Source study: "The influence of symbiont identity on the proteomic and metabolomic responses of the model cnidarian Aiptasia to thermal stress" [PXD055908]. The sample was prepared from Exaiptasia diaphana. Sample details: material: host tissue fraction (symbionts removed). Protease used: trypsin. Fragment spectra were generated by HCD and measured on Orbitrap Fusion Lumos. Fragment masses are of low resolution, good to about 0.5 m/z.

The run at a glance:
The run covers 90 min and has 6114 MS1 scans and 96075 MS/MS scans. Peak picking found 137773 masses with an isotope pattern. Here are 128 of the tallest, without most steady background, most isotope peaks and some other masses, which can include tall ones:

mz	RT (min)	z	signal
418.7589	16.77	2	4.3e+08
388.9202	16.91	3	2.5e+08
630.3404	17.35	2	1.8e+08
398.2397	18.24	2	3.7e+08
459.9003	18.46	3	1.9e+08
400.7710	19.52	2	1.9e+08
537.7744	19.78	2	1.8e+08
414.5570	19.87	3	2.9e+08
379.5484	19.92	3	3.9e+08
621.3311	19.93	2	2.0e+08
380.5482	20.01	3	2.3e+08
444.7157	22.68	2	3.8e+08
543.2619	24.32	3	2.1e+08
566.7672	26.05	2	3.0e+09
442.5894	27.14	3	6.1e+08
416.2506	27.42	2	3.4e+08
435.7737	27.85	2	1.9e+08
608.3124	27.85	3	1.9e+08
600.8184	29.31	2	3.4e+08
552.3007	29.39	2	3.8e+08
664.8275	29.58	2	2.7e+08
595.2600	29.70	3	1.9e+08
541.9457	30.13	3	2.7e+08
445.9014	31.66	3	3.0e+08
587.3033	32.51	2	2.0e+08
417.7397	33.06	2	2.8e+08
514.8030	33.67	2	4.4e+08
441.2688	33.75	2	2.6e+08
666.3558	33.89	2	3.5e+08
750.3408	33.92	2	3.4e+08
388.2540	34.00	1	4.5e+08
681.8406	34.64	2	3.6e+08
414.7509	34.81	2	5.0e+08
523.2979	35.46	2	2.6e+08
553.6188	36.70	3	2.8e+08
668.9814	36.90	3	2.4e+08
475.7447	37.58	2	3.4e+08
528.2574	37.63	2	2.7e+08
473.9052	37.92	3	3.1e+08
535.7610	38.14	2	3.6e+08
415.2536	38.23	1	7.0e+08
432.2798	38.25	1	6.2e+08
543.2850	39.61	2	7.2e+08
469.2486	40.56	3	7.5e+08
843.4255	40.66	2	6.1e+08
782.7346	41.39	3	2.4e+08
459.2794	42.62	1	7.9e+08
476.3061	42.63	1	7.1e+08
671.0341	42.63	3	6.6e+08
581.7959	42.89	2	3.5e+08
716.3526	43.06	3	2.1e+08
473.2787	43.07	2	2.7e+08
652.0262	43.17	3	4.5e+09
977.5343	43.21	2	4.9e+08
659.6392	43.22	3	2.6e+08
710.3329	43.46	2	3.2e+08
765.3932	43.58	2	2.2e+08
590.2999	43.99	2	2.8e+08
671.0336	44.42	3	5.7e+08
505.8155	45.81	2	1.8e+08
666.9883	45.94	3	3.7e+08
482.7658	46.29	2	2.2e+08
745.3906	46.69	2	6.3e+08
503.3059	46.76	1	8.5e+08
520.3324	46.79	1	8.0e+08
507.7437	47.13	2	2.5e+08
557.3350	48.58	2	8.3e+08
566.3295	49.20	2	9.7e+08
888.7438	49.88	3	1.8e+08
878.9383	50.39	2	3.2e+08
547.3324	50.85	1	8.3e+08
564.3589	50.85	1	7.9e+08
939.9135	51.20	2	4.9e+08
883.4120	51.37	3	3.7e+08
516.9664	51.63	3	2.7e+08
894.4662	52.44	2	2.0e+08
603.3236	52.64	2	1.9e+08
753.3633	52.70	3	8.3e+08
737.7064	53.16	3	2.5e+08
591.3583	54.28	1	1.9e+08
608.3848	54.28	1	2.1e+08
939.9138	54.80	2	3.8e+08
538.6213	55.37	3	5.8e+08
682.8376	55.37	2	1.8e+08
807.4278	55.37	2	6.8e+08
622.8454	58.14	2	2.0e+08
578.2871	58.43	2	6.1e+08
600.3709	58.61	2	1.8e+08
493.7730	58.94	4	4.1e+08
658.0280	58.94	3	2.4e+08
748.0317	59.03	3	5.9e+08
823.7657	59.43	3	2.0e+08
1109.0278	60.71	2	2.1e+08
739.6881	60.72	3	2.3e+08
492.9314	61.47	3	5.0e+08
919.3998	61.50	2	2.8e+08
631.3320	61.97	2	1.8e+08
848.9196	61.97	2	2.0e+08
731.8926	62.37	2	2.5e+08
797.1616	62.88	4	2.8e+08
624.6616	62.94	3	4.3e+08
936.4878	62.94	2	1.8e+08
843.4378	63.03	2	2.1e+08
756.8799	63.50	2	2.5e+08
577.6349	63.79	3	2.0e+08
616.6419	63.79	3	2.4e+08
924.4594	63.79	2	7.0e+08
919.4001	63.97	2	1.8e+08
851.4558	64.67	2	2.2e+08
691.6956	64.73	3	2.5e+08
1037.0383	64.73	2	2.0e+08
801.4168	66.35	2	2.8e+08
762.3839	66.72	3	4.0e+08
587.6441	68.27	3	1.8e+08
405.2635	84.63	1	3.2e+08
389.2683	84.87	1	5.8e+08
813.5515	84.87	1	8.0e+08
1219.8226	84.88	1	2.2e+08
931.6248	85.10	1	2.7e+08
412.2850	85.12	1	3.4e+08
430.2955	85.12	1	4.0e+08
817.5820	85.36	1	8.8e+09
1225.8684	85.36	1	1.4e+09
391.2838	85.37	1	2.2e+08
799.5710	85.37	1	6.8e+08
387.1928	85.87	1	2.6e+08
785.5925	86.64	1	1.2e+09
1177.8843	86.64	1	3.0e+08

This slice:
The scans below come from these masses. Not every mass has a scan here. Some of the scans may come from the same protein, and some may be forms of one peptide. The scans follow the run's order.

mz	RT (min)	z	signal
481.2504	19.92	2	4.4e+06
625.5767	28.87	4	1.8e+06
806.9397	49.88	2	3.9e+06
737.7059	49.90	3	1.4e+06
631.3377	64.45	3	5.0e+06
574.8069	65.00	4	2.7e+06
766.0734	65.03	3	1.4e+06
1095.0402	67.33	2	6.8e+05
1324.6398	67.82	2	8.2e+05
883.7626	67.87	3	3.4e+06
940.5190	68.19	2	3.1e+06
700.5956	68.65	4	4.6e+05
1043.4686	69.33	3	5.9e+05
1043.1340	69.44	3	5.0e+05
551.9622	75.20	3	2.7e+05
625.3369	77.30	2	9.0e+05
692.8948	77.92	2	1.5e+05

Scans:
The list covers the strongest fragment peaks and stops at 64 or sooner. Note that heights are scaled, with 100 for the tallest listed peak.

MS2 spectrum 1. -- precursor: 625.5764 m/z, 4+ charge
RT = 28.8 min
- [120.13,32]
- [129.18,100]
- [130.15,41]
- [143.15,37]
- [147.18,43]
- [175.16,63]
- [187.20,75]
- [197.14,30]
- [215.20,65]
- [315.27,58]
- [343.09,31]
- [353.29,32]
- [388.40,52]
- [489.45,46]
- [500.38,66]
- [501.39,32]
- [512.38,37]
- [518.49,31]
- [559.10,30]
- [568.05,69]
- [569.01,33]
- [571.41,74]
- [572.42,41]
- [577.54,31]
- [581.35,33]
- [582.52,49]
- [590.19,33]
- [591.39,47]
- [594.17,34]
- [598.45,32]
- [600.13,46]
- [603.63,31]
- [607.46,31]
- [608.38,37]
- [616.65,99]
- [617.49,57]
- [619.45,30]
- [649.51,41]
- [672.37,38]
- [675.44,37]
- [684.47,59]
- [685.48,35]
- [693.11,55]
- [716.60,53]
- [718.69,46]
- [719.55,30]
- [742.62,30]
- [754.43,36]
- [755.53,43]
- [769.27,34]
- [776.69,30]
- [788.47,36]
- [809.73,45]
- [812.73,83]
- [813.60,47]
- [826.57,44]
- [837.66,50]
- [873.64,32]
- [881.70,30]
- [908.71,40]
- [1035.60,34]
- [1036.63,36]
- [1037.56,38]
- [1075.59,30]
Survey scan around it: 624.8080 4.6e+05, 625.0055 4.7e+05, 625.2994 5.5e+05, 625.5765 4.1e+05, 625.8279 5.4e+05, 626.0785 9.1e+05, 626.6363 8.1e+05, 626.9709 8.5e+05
Hits: {"KKNEPSAC(+57.02)TVSGDGLEAAIAGKPAK": 0.99}
Source protein: Uncharacterized protein (A0A913X5C9)
Fragment ions: 129.18 -> y1-H2O or b2^2, 147.18 -> y1, 315.27 -> y3, 500.38 -> y5 or b4, 571.41 -> y6, 649.51 -> y14^2, 684.47 -> y7 or b6, 693.11 -> y15^2, 716.60 -> b14^2, 742.62 -> y16^2, 755.53 -> y8, 826.57 -> y9, 837.66 -> b16^2, 908.71 -> y19^2 or b18^2

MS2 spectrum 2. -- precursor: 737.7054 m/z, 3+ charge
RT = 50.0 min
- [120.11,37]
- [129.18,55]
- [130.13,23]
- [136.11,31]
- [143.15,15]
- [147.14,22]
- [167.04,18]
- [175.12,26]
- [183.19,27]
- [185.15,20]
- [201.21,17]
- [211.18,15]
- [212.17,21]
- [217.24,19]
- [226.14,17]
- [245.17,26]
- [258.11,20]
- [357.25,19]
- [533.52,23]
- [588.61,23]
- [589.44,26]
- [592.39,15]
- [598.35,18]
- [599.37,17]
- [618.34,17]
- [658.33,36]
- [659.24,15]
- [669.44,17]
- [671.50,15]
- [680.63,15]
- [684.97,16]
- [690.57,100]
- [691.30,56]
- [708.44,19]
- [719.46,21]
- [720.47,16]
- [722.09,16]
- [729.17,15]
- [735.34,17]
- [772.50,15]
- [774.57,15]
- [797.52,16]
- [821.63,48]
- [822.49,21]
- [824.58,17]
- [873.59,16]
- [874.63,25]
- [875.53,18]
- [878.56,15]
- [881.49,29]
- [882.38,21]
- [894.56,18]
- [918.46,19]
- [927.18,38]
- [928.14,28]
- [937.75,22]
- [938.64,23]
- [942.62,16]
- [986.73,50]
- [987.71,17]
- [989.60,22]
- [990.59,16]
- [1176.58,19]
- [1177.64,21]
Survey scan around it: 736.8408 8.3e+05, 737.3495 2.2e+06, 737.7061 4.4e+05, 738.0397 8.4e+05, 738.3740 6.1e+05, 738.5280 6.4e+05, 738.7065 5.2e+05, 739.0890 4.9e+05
Hits: {"AAPPLDGFSATH(+57.02)DGTVVTLER": 0.70}
Source protein: Complement component 1 Q subcomponent-binding protein, mitochondrial (A0A913X2J7), if the peptide is right
Fragment ions: 120.11 -> immonium F, 143.15 -> b2, 175.12 -> y1, 212.17 -> a3, 592.39 -> y10^2, 658.33 -> y18^3, 669.44 -> b13^2 or y12-H2O^2, 690.57 -> y19^3, 722.09 -> y13^2, 874.63 -> y8, 881.49 -> y16^2, 986.73 -> y18^2, 989.60 -> y9, 990.59 -> y9 13C

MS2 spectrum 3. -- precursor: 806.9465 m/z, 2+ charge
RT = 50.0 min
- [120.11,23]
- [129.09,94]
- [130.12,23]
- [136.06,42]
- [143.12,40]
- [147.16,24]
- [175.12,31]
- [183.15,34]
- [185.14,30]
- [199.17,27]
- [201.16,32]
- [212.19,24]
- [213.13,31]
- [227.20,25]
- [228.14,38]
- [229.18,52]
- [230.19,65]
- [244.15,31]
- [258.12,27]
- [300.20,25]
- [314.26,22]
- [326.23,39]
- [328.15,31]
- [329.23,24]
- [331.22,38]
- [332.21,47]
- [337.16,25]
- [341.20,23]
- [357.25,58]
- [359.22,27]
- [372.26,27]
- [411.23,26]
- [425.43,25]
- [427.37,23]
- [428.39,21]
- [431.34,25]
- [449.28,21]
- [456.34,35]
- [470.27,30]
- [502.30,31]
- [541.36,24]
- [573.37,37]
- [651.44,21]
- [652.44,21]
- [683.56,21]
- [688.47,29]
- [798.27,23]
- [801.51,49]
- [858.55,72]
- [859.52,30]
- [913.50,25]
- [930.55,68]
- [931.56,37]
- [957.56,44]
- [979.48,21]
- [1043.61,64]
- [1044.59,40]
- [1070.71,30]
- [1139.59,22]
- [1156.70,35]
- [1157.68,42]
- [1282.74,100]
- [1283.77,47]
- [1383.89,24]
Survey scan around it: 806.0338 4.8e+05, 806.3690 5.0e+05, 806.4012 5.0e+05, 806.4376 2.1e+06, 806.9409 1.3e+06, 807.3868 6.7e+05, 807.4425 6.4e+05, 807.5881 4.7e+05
Hits: {"TKTPDLVGLDVDIAR": 0.99}
Source protein: Uncharacterized protein (A0A913X5C9)
Fragment ions: 175.12 -> y1, 212.19 -> b2-H2O, 213.13 -> b2-NH3, 228.14 -> y2-H2O, 230.19 -> b2, 314.26 -> b3-NH3, 331.22 -> b3, 341.20 -> y3-H2O, 359.22 -> y3, 411.23 -> b4-NH3, 573.37 -> y5, 683.56 -> y13-H2O^2, 688.47 -> y6, 798.27 -> p-H2O^2, 801.51 -> y7, 858.55 -> y8, 859.52 -> y8 13C, 957.56 -> y9, 1070.71 -> y10, 1139.59 -> b11, 1282.74 -> y12, 1283.77 -> y12 13C, 1383.89 -> y13

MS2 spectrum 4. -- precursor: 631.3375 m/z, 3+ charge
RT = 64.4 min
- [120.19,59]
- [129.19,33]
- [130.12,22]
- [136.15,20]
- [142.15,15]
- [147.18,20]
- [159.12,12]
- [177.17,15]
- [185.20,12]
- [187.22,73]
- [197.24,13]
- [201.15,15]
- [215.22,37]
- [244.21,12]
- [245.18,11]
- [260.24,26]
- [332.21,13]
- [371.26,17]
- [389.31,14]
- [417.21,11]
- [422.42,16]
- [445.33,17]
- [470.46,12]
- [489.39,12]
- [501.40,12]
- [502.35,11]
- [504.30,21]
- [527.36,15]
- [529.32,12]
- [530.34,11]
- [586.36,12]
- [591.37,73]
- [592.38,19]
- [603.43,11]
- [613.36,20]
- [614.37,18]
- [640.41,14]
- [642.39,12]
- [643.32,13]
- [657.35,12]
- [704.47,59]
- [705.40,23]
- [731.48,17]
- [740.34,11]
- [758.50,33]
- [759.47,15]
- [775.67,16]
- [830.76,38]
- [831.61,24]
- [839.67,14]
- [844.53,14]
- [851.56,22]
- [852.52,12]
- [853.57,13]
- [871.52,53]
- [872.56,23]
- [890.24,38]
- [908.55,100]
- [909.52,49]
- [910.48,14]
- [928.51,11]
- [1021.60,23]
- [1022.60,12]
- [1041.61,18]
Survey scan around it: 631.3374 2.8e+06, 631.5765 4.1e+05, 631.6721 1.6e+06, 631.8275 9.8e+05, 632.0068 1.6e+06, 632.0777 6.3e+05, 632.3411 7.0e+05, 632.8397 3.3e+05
Hits: {"ITQGDKDLLGFLSDEIK": 0.99}
Source protein: Complement component 1 Q subcomponent-binding protein, mitochondrial (A0A913X2J7)
Fragment ions: 120.19 -> immonium F, 129.19 -> y1-H2O, 147.18 -> y1, 187.22 -> a2, 197.24 -> b2-H2O, 215.22 -> b2, 260.24 -> y2, 371.26 -> y3-H2O, 389.31 -> y3, 504.30 -> y4, 591.37 -> y5, 592.38 -> y5 13C, 642.39 -> b12-H2O^2, 643.32 -> b6, 704.47 -> y6, 705.40 -> y6 13C, 758.50 -> b7, 759.47 -> b7 13C, 775.67 -> y14^2, 839.67 -> y15^2, 851.56 -> y7, 852.52 -> y7 13C, 871.52 -> b8, 872.56 -> b8 13C, 890.24 -> y16^2, 908.55 -> y8, 909.52 -> y8 13C, 1021.60 -> y9, 1022.60 -> y9 13C, 1041.61 -> b10

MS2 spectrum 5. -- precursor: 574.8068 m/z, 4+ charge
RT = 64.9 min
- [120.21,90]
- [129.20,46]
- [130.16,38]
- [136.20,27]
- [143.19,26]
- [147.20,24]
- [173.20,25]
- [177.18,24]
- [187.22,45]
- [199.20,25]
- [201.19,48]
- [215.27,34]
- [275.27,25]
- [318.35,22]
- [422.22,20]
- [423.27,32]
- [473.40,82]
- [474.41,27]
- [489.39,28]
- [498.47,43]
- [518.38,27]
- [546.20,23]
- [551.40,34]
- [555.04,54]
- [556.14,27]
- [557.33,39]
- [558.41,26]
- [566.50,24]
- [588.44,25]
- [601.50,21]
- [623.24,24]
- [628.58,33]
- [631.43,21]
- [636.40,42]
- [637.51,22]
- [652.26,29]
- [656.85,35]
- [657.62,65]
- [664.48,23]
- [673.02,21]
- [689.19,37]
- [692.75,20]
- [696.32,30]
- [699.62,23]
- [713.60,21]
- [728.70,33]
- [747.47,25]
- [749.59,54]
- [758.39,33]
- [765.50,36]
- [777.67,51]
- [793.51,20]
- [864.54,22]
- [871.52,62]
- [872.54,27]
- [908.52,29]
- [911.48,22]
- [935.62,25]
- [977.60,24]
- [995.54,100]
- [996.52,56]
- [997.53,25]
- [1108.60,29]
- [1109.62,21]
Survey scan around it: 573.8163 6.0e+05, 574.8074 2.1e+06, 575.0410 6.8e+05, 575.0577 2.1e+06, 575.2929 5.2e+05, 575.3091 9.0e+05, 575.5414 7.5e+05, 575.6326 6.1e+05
Compared with scan 4, the neutral mass is about 404.21 Da heavier. The peaks in common include that scan's b2, b7, b8 and y1. Moved by the same mass: scan 4's y2 to 664.48 (y5 here), y3 to 793.51 (y6 here), y4 to 908.52 (y7 here), y5 to 995.54 (y8 here), y6 to 1108.60 (y9 here).
Hits: {"ITQGDKDLLGFLSDEIKFEK": 0.99}
Source protein: Complement component 1 Q subcomponent-binding protein, mitochondrial (A0A913X2J7)
Fragment ions: 120.21 -> immonium F, 129.20 -> y1-H2O, 147.20 -> y1, 187.22 -> a2, 215.27 -> b2, 423.27 -> y3, 498.47 -> y8^2, 551.40 -> y4, 555.04 -> y9^2, 628.58 -> y10^2, 652.26 -> y17^3, 656.85 -> y11^2, 664.48 -> y5, 713.60 -> y12^2, 728.70 -> y19^3, 758.39 -> b7, 793.51 -> y6, 864.54 -> b16-H2O^2, 871.52 -> b8, 872.54 -> b8 13C, 908.52 -> y7, 977.60 -> y17^2 or y8-H2O, 995.54 -> y8, 996.52 -> y8 13C, 1108.60 -> y9, 1109.62 -> y9 13C

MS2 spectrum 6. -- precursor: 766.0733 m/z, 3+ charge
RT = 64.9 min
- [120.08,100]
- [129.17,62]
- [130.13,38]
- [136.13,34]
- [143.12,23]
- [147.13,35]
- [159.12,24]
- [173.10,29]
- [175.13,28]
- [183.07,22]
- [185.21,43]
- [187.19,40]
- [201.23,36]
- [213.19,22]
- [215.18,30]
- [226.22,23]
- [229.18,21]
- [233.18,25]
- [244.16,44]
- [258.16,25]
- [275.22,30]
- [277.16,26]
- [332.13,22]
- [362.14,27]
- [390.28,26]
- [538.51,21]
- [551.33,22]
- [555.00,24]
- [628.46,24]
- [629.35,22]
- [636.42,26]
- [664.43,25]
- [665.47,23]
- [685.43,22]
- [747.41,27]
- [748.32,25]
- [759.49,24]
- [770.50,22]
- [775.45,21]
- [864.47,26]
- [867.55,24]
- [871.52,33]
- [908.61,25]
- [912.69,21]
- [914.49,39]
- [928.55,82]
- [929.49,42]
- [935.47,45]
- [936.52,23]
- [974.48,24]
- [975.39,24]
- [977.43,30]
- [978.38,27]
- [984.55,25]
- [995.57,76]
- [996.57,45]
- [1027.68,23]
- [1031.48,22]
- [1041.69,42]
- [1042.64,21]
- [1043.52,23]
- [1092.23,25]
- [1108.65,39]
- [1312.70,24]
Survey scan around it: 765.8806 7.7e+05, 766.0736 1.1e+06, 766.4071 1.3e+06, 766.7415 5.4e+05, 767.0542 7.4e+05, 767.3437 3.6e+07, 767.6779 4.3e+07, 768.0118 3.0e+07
The same neutral mass as scan 5, in a different charge state and at about the same time. The peaks in common include scan 5's y1, y4, y5, y7, y8, y9, y9^2 and y10^2.
Hits: {"ITQGDKDLLGFLSDEIKFEK": 0.99}
Source protein: Complement component 1 Q subcomponent-binding protein, mitochondrial (A0A913X2J7)
Fragment ions: 120.08 -> immonium F, 129.17 -> y1-H2O, 147.13 -> y1, 187.19 -> a2, 215.18 -> b2, 258.16 -> y2-H2O or b5^2, 551.33 -> y4, 555.00 -> y9^2, 628.46 -> y10^2, 664.43 -> y5, 775.45 -> y6-H2O, 864.47 -> b16-H2O^2, 871.52 -> b8, 908.61 -> y7, 928.55 -> b17-H2O^2, 984.55 -> b9, 995.57 -> y8, 996.57 -> y8 13C, 1041.69 -> y18^2 or b10, 1092.23 -> y19^2, 1108.65 -> y9, 1312.70 -> y11

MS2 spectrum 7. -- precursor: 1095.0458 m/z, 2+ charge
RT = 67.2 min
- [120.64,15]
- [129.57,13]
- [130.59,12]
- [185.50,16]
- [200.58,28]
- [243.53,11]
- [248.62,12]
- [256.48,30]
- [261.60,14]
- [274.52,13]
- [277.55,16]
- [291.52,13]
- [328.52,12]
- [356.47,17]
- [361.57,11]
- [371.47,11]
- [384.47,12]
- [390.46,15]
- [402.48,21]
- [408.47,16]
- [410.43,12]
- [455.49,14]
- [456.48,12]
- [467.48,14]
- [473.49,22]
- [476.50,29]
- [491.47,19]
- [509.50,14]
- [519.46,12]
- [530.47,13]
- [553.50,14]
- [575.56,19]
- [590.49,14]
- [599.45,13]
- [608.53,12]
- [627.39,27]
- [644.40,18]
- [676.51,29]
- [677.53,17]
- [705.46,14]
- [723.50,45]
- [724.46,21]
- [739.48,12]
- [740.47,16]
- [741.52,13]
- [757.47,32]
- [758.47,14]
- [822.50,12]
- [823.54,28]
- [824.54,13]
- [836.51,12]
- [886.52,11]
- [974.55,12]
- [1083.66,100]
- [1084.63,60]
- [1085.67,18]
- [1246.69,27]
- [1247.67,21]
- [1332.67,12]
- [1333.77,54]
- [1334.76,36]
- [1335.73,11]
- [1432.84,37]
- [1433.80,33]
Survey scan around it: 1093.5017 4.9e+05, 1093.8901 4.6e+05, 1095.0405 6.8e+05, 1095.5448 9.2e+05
Hits: {"DSAQAGNIVSYPYFTVDITK": 0.99}
Source protein: Complement component 1 Q subcomponent-binding protein, mitochondrial (A0A913X2J7)
Fragment ions: 476.50 -> y4, 530.47 -> b6, 575.56 -> y5, 627.39 -> b7-NH3, 644.40 -> b7, 676.51 -> y6, 739.48 -> b8-H2O, 740.47 -> b8-NH3, 757.47 -> b8, 758.47 -> b8 13C, 823.54 -> y7, 824.54 -> y7 13C, 1083.66 -> y9, 1084.63 -> y9 13C, 1246.69 -> y10, 1247.67 -> y10 13C, 1333.77 -> y11, 1334.76 -> y11 13C, 1432.84 -> y12, 1433.80 -> y12 13C

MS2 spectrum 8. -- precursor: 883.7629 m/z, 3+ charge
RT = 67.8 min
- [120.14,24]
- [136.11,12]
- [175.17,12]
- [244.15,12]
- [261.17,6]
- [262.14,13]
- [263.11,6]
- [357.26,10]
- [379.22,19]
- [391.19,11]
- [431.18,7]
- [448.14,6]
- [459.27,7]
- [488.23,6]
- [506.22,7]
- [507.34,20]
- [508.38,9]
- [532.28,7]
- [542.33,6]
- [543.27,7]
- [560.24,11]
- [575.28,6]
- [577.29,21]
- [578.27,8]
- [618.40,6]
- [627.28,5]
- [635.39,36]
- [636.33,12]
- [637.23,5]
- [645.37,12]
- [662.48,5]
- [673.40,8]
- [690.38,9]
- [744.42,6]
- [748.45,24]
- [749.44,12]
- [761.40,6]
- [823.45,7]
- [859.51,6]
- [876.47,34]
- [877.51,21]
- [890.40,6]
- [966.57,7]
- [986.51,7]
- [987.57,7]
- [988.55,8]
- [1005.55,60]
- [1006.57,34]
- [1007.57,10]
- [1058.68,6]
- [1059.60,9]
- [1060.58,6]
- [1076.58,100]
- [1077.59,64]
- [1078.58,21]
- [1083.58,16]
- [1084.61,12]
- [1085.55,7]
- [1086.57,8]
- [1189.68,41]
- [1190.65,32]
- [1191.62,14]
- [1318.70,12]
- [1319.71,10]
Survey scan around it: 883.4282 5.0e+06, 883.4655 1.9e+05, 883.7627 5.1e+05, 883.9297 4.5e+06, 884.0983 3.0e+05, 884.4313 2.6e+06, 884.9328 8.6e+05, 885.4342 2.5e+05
Hits: {"SGSLDDSAQAGNIVSYPYFTVDITK picked at isotope +1": 0.60}
Source protein: Complement component 1 Q subcomponent-binding protein, mitochondrial (A0A913X2J7), if the peptide is right
Fragment ions: 120.14 -> immonium F, 136.11 -> immonium Y, 459.27 -> y4-NH3, 542.33 -> y9^2, 543.27 -> b12-H2O^2, 662.48 -> b7, 823.45 -> y7, 986.51 -> y8, 1083.58 -> y9, 1084.61 -> y9 13C

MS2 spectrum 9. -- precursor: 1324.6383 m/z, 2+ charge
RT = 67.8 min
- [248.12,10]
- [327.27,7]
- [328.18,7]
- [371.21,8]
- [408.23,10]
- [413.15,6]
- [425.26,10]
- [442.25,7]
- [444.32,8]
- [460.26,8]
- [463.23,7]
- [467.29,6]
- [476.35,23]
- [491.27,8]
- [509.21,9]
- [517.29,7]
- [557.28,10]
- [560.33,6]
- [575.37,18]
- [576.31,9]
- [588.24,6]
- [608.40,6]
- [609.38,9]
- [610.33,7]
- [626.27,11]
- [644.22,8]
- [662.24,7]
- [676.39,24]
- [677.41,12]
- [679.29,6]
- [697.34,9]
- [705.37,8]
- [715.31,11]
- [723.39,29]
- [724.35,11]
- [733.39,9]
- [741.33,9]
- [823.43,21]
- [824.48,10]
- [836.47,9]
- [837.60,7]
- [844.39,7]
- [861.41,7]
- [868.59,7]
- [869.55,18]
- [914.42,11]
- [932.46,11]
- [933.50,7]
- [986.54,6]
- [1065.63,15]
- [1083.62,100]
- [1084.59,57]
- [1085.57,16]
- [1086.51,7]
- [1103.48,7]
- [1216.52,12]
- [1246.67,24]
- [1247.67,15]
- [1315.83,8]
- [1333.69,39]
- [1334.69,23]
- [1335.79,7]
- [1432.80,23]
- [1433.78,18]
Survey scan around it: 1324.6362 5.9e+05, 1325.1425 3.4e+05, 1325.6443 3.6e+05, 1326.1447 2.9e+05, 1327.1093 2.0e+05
Against scan 7, this peptide measures about 459.18 Da heavier. Shared peaks include scan 7's y4, y5, y6, y7, y9, y10, y11 and y12. Moved by the same mass: that scan's b7 to 1103.48 (b12 here), b8 to 1216.52 (b13 here).
Hits: {"SGSLDDSAQAGNIVSYPYFTVDITK": 0.99}
Source protein: Complement component 1 Q subcomponent-binding protein, mitochondrial (A0A913X2J7)
Fragment ions: 248.12 -> y2, 327.27 -> b4-H2O, 328.18 -> b4-NH3, 442.25 -> b5-H2O, 460.26 -> b5, 476.35 -> y4, 557.28 -> b6-H2O, 575.37 -> y5, 644.22 -> b7-H2O, 662.24 -> b7, 676.39 -> y6, 677.41 -> y6 13C, 705.37 -> a8, 715.31 -> b8-H2O, 733.39 -> b8, 823.43 -> y7, 824.48 -> y7 13C, 844.39 -> b9-NH3, 861.41 -> b9, 914.42 -> b10-H2O, 932.46 -> b10, 933.50 -> b10 13C, 986.54 -> y8, 1065.63 -> y9-H2O, 1083.62 -> y9, 1084.59 -> y9 13C, 1103.48 -> b12, 1216.52 -> b13, 1246.67 -> y10, 1247.67 -> y10 13C, 1333.69 -> y11, 1334.69 -> y11 13C, 1432.80 -> y12, 1433.78 -> y12 13C

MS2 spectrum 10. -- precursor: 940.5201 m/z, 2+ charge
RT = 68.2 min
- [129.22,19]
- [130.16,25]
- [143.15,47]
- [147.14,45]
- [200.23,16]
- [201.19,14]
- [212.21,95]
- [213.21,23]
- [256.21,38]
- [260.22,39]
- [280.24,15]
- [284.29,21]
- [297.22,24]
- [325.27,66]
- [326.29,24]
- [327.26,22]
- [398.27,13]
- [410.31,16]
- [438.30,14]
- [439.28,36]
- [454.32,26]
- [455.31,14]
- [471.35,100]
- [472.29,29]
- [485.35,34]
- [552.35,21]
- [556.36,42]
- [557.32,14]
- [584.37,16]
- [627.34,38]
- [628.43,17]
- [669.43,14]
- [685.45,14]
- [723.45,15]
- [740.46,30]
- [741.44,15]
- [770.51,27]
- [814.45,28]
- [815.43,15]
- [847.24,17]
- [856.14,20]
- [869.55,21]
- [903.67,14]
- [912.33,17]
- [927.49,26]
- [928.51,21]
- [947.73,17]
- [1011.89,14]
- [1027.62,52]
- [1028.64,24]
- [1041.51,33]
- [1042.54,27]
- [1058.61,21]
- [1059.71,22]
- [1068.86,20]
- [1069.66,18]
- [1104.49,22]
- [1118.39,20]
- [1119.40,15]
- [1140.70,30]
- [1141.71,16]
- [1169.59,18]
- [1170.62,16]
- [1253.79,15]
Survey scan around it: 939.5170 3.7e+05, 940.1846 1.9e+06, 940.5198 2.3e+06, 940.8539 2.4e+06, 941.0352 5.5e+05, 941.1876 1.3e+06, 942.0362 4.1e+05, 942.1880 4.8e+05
Hits: {"EGQQIDVKLRITTNHK": 0.90}
Source protein: Chitin-binding type-4 domain-containing protein (A0A913XJY4)
Fragment ions: 129.22 -> y1-H2O, 130.16 -> y1-NH3, 147.14 -> y1, 284.29 -> y2, 297.22 -> b3-H2O, 398.27 -> y3, 556.36 -> b5, 557.32 -> b5 13C, 770.51 -> b7, 869.55 -> y7

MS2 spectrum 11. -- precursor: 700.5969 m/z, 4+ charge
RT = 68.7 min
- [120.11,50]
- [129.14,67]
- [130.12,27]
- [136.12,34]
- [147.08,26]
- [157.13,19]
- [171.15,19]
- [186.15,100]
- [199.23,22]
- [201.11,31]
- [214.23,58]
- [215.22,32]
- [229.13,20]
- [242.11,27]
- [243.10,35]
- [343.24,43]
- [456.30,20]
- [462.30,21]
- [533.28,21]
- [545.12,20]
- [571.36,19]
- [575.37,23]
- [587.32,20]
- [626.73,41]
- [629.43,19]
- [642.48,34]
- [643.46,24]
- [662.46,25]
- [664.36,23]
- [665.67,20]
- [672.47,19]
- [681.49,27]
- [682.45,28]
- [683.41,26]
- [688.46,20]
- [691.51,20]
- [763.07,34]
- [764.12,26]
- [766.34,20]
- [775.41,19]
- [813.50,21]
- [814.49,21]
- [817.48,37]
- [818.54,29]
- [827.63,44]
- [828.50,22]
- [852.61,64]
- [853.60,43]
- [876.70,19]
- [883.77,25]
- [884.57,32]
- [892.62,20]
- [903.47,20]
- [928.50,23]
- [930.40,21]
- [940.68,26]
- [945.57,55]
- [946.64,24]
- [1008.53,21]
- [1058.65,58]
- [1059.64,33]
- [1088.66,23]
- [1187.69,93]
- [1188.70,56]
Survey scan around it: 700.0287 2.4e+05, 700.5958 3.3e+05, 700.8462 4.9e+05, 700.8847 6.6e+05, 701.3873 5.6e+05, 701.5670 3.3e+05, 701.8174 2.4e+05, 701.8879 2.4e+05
Hits: {"GVDSGFTQQLLEYSTALEHHYYIK": 0.99}
Source protein: Complement component 1 Q subcomponent-binding protein, mitochondrial (A0A913X2J7)
Fragment ions: 120.11 -> immonium F, 129.14 -> a2 or y1-H2O, 136.12 -> immonium Y, 147.08 -> y1, 157.13 -> b2, 242.11 -> y2-H2O, 587.32 -> y9^2, 629.43 -> b12-H2O^2, 664.36 -> b7, 681.49 -> y11^2, 763.07 -> y12^2, 775.41 -> b8-NH3, 827.63 -> y13^2, 883.77 -> y14^2, 903.47 -> b9-NH3, 940.68 -> y15^2

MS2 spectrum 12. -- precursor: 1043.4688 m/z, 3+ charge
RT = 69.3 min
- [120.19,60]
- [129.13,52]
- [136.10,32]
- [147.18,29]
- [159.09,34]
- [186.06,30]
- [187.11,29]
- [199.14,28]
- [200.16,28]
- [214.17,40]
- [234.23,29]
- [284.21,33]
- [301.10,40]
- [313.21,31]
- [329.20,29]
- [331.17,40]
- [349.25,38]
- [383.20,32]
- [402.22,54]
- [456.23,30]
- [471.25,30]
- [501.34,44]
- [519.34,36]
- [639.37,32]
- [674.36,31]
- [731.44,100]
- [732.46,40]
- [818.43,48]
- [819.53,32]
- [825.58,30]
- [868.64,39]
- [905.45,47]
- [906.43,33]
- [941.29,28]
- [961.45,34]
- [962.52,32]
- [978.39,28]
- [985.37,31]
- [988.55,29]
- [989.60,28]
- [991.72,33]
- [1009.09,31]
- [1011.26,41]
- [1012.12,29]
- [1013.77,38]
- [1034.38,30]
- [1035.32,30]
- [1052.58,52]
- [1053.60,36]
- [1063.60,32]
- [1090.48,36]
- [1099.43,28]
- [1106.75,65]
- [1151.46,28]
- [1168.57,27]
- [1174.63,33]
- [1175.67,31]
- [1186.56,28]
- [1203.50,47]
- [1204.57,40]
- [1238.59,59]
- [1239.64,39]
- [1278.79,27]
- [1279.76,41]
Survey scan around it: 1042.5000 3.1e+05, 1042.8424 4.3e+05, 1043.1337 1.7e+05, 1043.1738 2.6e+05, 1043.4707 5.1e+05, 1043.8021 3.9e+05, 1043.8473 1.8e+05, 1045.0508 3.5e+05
Hits: {"TDNAVDDDDELFQVVNVSVM(+15.99)SSPDAVDSK picked at isotope +1": 0.99}
Source protein: Complement component 1 Q subcomponent-binding protein, mitochondrial (A0A913X2J7)
Fragment ions: 120.19 -> immonium F, 129.13 -> y1-H2O, 147.18 -> y1, 199.14 -> b2-H2O, 200.16 -> b2-NH3, 234.23 -> y2, 313.21 -> b3-H2O, 331.17 -> b3, 349.25 -> y3, 402.22 -> b4, 501.34 -> b5, 519.34 -> y5, 731.44 -> y7, 732.46 -> y7 13C, 818.43 -> y8, 819.53 -> y8 13C, 825.58 -> y16^2, 905.45 -> y9, 906.43 -> y9 13C, 961.45 -> b9, 1052.58 -> y10, 1053.60 -> y10 13C, 1090.48 -> b10, 1151.46 -> y11, 1186.56 -> b11-NH3, 1203.50 -> b11, 1204.57 -> b11 13C, 1238.59 -> y12, 1239.64 -> y12 13C

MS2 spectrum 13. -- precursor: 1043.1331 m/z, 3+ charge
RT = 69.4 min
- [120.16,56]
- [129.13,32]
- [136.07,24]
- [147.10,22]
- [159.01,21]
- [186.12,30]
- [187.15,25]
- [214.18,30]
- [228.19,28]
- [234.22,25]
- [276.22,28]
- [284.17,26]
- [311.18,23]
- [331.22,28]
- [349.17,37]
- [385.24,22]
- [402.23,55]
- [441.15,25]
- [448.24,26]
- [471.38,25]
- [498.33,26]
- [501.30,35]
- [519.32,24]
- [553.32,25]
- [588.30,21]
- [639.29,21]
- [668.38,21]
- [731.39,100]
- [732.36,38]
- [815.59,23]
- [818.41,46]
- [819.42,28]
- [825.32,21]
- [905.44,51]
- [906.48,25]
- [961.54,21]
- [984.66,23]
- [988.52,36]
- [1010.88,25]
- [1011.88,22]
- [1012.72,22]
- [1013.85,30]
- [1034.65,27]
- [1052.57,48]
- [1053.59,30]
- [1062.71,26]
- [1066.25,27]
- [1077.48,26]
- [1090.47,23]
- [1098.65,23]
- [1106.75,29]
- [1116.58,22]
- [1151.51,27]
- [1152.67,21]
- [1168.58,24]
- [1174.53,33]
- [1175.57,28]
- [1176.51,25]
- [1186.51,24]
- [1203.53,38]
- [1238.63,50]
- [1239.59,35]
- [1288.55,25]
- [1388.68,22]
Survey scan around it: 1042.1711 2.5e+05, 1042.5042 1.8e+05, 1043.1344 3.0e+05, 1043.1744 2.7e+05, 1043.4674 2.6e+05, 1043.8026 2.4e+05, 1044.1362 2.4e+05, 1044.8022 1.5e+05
Hits: {"TDNAVDDDDELFQVVNVSVM(+15.99)SSPDAVDSK": 0.99}
Source protein: Complement component 1 Q subcomponent-binding protein, mitochondrial (A0A913X2J7)
Fragment ions: 120.16 -> immonium F, 129.13 -> y1-H2O, 147.10 -> y1, 234.22 -> y2, 331.22 -> b3, 349.17 -> y3, 385.24 -> b4-NH3, 402.23 -> b4, 448.24 -> y4, 501.30 -> b5, 519.32 -> y5, 588.30 -> a6, 731.39 -> y7 or b7, 818.41 -> y8, 819.42 -> y8 13C, 825.32 -> y16^2, 905.44 -> y9, 906.48 -> y9 13C, 961.54 -> b9, 1052.57 -> y10, 1053.59 -> y10 13C, 1090.47 -> b10, 1151.51 -> y11, 1152.67 -> y11 13C, 1186.51 -> b11-NH3, 1203.53 -> b11, 1238.63 -> y12, 1239.59 -> y12 13C

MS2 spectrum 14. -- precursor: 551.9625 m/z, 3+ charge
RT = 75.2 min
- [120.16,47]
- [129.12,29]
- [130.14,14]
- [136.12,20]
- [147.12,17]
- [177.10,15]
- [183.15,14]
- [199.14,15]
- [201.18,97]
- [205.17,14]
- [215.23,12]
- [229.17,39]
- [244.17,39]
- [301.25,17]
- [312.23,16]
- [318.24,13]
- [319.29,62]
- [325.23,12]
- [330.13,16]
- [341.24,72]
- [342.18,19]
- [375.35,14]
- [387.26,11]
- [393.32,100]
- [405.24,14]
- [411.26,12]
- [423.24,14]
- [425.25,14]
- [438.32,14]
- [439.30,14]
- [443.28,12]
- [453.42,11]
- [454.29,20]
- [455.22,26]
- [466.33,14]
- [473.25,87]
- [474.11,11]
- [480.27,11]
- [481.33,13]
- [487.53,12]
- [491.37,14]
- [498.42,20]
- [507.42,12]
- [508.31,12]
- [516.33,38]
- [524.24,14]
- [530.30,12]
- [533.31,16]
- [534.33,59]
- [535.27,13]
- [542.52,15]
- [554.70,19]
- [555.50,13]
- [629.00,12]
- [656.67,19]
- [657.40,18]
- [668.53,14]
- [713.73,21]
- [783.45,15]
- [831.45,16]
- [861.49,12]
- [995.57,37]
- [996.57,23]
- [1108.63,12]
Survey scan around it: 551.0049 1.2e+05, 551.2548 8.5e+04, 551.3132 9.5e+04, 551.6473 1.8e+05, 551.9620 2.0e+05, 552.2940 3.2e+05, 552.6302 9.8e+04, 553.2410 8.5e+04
Compared with scan 6, this peptide measures about 642.33 Da lighter. Recurring here: that scan's y1, y8, y9 and y9^2. Moved by the same mass: that scan's b8 to 229.17 (b2 here).
Hits: {"DLLGFLSDEIKFEK": 0.99}
Source protein: Complement component 1 Q subcomponent-binding protein, mitochondrial (A0A913X2J7)
Fragment ions: 120.16 -> immonium F, 129.12 -> y1-H2O, 147.12 -> y1, 201.18 -> a2, 229.17 -> b2, 405.24 -> y3-H2O, 423.24 -> y3, 455.22 -> y7^2, 498.42 -> y8^2, 533.31 -> y4-H2O, 534.33 -> y4-NH3, 535.27 -> y4-NH3 13C, 554.70 -> y9^2, 713.73 -> y12^2, 861.49 -> b8, 995.57 -> y8, 996.57 -> y8 13C, 1108.63 -> y9

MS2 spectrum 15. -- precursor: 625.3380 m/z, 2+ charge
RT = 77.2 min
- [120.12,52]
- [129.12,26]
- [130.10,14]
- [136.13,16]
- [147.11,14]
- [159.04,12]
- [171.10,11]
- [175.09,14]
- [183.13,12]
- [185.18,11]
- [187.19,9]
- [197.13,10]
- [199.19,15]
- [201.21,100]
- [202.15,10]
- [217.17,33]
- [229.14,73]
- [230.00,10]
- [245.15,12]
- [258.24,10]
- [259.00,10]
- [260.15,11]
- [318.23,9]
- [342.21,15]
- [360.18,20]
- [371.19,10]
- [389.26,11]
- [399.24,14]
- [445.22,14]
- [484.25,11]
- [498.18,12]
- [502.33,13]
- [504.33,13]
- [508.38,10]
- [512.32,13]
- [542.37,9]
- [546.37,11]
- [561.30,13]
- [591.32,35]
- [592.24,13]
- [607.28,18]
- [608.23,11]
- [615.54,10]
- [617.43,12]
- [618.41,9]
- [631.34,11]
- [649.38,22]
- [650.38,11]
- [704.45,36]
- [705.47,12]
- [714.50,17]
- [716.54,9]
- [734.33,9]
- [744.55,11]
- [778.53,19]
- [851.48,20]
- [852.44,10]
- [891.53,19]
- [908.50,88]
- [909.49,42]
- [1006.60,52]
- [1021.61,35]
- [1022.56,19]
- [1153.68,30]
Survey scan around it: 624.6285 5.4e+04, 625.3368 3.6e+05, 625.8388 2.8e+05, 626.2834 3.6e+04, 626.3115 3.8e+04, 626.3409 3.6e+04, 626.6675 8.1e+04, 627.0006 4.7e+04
Compared with scan 14, this peptide measures about 404.20 Da lighter. Recurring here: scan 14's b2 and y1. Moved by the same mass: scan 14's y8 to 591.32 (y5 here), y9 to 704.45 (y6 here).
Hits: {"DLLGFLSDEIK": 0.99}
Source protein: Complement component 1 Q subcomponent-binding protein, mitochondrial (A0A913X2J7)
Fragment ions: 120.12 -> immonium F, 129.12 -> y1-H2O, 147.11 -> y1, 201.21 -> a2, 229.14 -> b2, 260.15 -> y2, 342.21 -> b3, 371.19 -> a4 or y3-H2O, 389.26 -> y3, 399.24 -> b4, 504.33 -> y4, 546.37 -> b5, 591.32 -> y5, 592.24 -> y5 13C, 704.45 -> y6, 705.47 -> y6 13C, 851.48 -> y7, 852.44 -> y7 13C, 908.50 -> y8, 909.49 -> y8 13C, 1021.61 -> y9, 1022.56 -> y9 13C

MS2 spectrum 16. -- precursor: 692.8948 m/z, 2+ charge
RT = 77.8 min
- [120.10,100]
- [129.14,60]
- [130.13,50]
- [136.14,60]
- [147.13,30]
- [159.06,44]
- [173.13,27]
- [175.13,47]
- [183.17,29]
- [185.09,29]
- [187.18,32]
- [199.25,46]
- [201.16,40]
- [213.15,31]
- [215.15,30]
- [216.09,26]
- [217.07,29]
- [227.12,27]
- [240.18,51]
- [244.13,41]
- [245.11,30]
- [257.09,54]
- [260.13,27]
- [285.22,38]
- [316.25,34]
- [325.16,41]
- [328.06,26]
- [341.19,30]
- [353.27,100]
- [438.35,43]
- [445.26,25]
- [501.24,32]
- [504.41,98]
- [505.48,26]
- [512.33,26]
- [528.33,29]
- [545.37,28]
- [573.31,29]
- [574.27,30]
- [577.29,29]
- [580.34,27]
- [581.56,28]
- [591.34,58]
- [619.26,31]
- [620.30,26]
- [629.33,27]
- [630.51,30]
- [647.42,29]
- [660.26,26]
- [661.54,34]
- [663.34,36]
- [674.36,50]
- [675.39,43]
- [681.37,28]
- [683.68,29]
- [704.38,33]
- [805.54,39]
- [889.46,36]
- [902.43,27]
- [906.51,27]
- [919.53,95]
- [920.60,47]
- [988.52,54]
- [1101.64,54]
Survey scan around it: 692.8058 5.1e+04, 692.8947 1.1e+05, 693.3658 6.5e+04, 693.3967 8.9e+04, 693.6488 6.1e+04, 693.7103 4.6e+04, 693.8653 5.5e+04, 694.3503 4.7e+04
Hits: {"(-17.03)-QQLINTLSPFLK": 0.99}
Source protein: Dynein axonemal heavy chain 7 (A0A913WS13)
Fragment ions: 120.10 -> immonium F, 129.14 -> y1-H2O, 147.13 -> y1, 240.18 -> b2, 260.13 -> y2, 325.16 -> a3, 353.27 -> b3, 438.35 -> a4, 504.41 -> y4, 505.48 -> y4 13C, 573.31 -> y5-H2O or y10^2, 580.34 -> b5, 591.34 -> y5, 681.37 -> b6, 704.38 -> y6, 805.54 -> y7, 919.53 -> y8, 920.60 -> y8 13C

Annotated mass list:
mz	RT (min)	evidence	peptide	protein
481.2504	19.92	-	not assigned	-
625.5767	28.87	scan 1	KKNEPSAC(+57.02)TVSGDGLEAAIAGKPAK	Uncharacterized protein (A0A913X5C9)
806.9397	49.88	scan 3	TKTPDLVGLDVDIAR	Uncharacterized protein (A0A913X5C9)
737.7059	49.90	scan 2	AAPPLDGFSATH(+57.02)DGTVVTLER (uncertain)	Complement component 1 Q subcomponent-binding protein, mitochondrial (A0A913X2J7), if the peptide is right
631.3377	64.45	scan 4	ITQGDKDLLGFLSDEIK	Complement component 1 Q subcomponent-binding protein, mitochondrial (A0A913X2J7)
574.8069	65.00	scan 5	ITQGDKDLLGFLSDEIKFEK	Complement component 1 Q subcomponent-binding protein, mitochondrial (A0A913X2J7)
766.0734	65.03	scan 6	ITQGDKDLLGFLSDEIKFEK	Complement component 1 Q subcomponent-binding protein, mitochondrial (A0A913X2J7)
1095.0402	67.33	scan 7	DSAQAGNIVSYPYFTVDITK	Complement component 1 Q subcomponent-binding protein, mitochondrial (A0A913X2J7)
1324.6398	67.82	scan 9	SGSLDDSAQAGNIVSYPYFTVDITK	Complement component 1 Q subcomponent-binding protein, mitochondrial (A0A913X2J7)
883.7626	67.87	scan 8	SGSLDDSAQAGNIVSYPYFTVDITK picked at isotope +1 (uncertain)	Complement component 1 Q subcomponent-binding protein, mitochondrial (A0A913X2J7), if the peptide is right
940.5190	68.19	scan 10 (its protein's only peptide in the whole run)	EGQQIDVKLRITTNHK	Chitin-binding type-4 domain-containing protein (A0A913XJY4) (rests on one peptide)
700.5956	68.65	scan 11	GVDSGFTQQLLEYSTALEHHYYIK	Complement component 1 Q subcomponent-binding protein, mitochondrial (A0A913X2J7)
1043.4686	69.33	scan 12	TDNAVDDDDELFQVVNVSVM(+15.99)SSPDAVDSK picked at isotope +1	Complement component 1 Q subcomponent-binding protein, mitochondrial (A0A913X2J7)
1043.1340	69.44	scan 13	TDNAVDDDDELFQVVNVSVM(+15.99)SSPDAVDSK	Complement component 1 Q subcomponent-binding protein, mitochondrial (A0A913X2J7)
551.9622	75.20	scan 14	DLLGFLSDEIKFEK	Complement component 1 Q subcomponent-binding protein, mitochondrial (A0A913X2J7)
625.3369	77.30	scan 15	DLLGFLSDEIK	Complement component 1 Q subcomponent-binding protein, mitochondrial (A0A913X2J7)
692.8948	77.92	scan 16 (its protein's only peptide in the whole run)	(-17.03)-QQLINTLSPFLK	Dynein axonemal heavy chain 7 (A0A913WS13) (rests on one peptide)

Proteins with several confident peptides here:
- Scans 1 and 3: 2 peptides of Uncharacterized protein (A0A913X5C9). These scans cover residues 19-43 and 48-62 of its 146 residues.
- Scans 4, 5, 6, 7, 9, 11, 12, 13, 14 and 15: 8 peptides of Complement component 1 Q subcomponent-binding protein, mitochondrial (A0A913X2J7). These scans cover residues 64-83, 142-166, 186-214 and 240-263 of its 275 residues. Scans 2 and 8 may belong here too.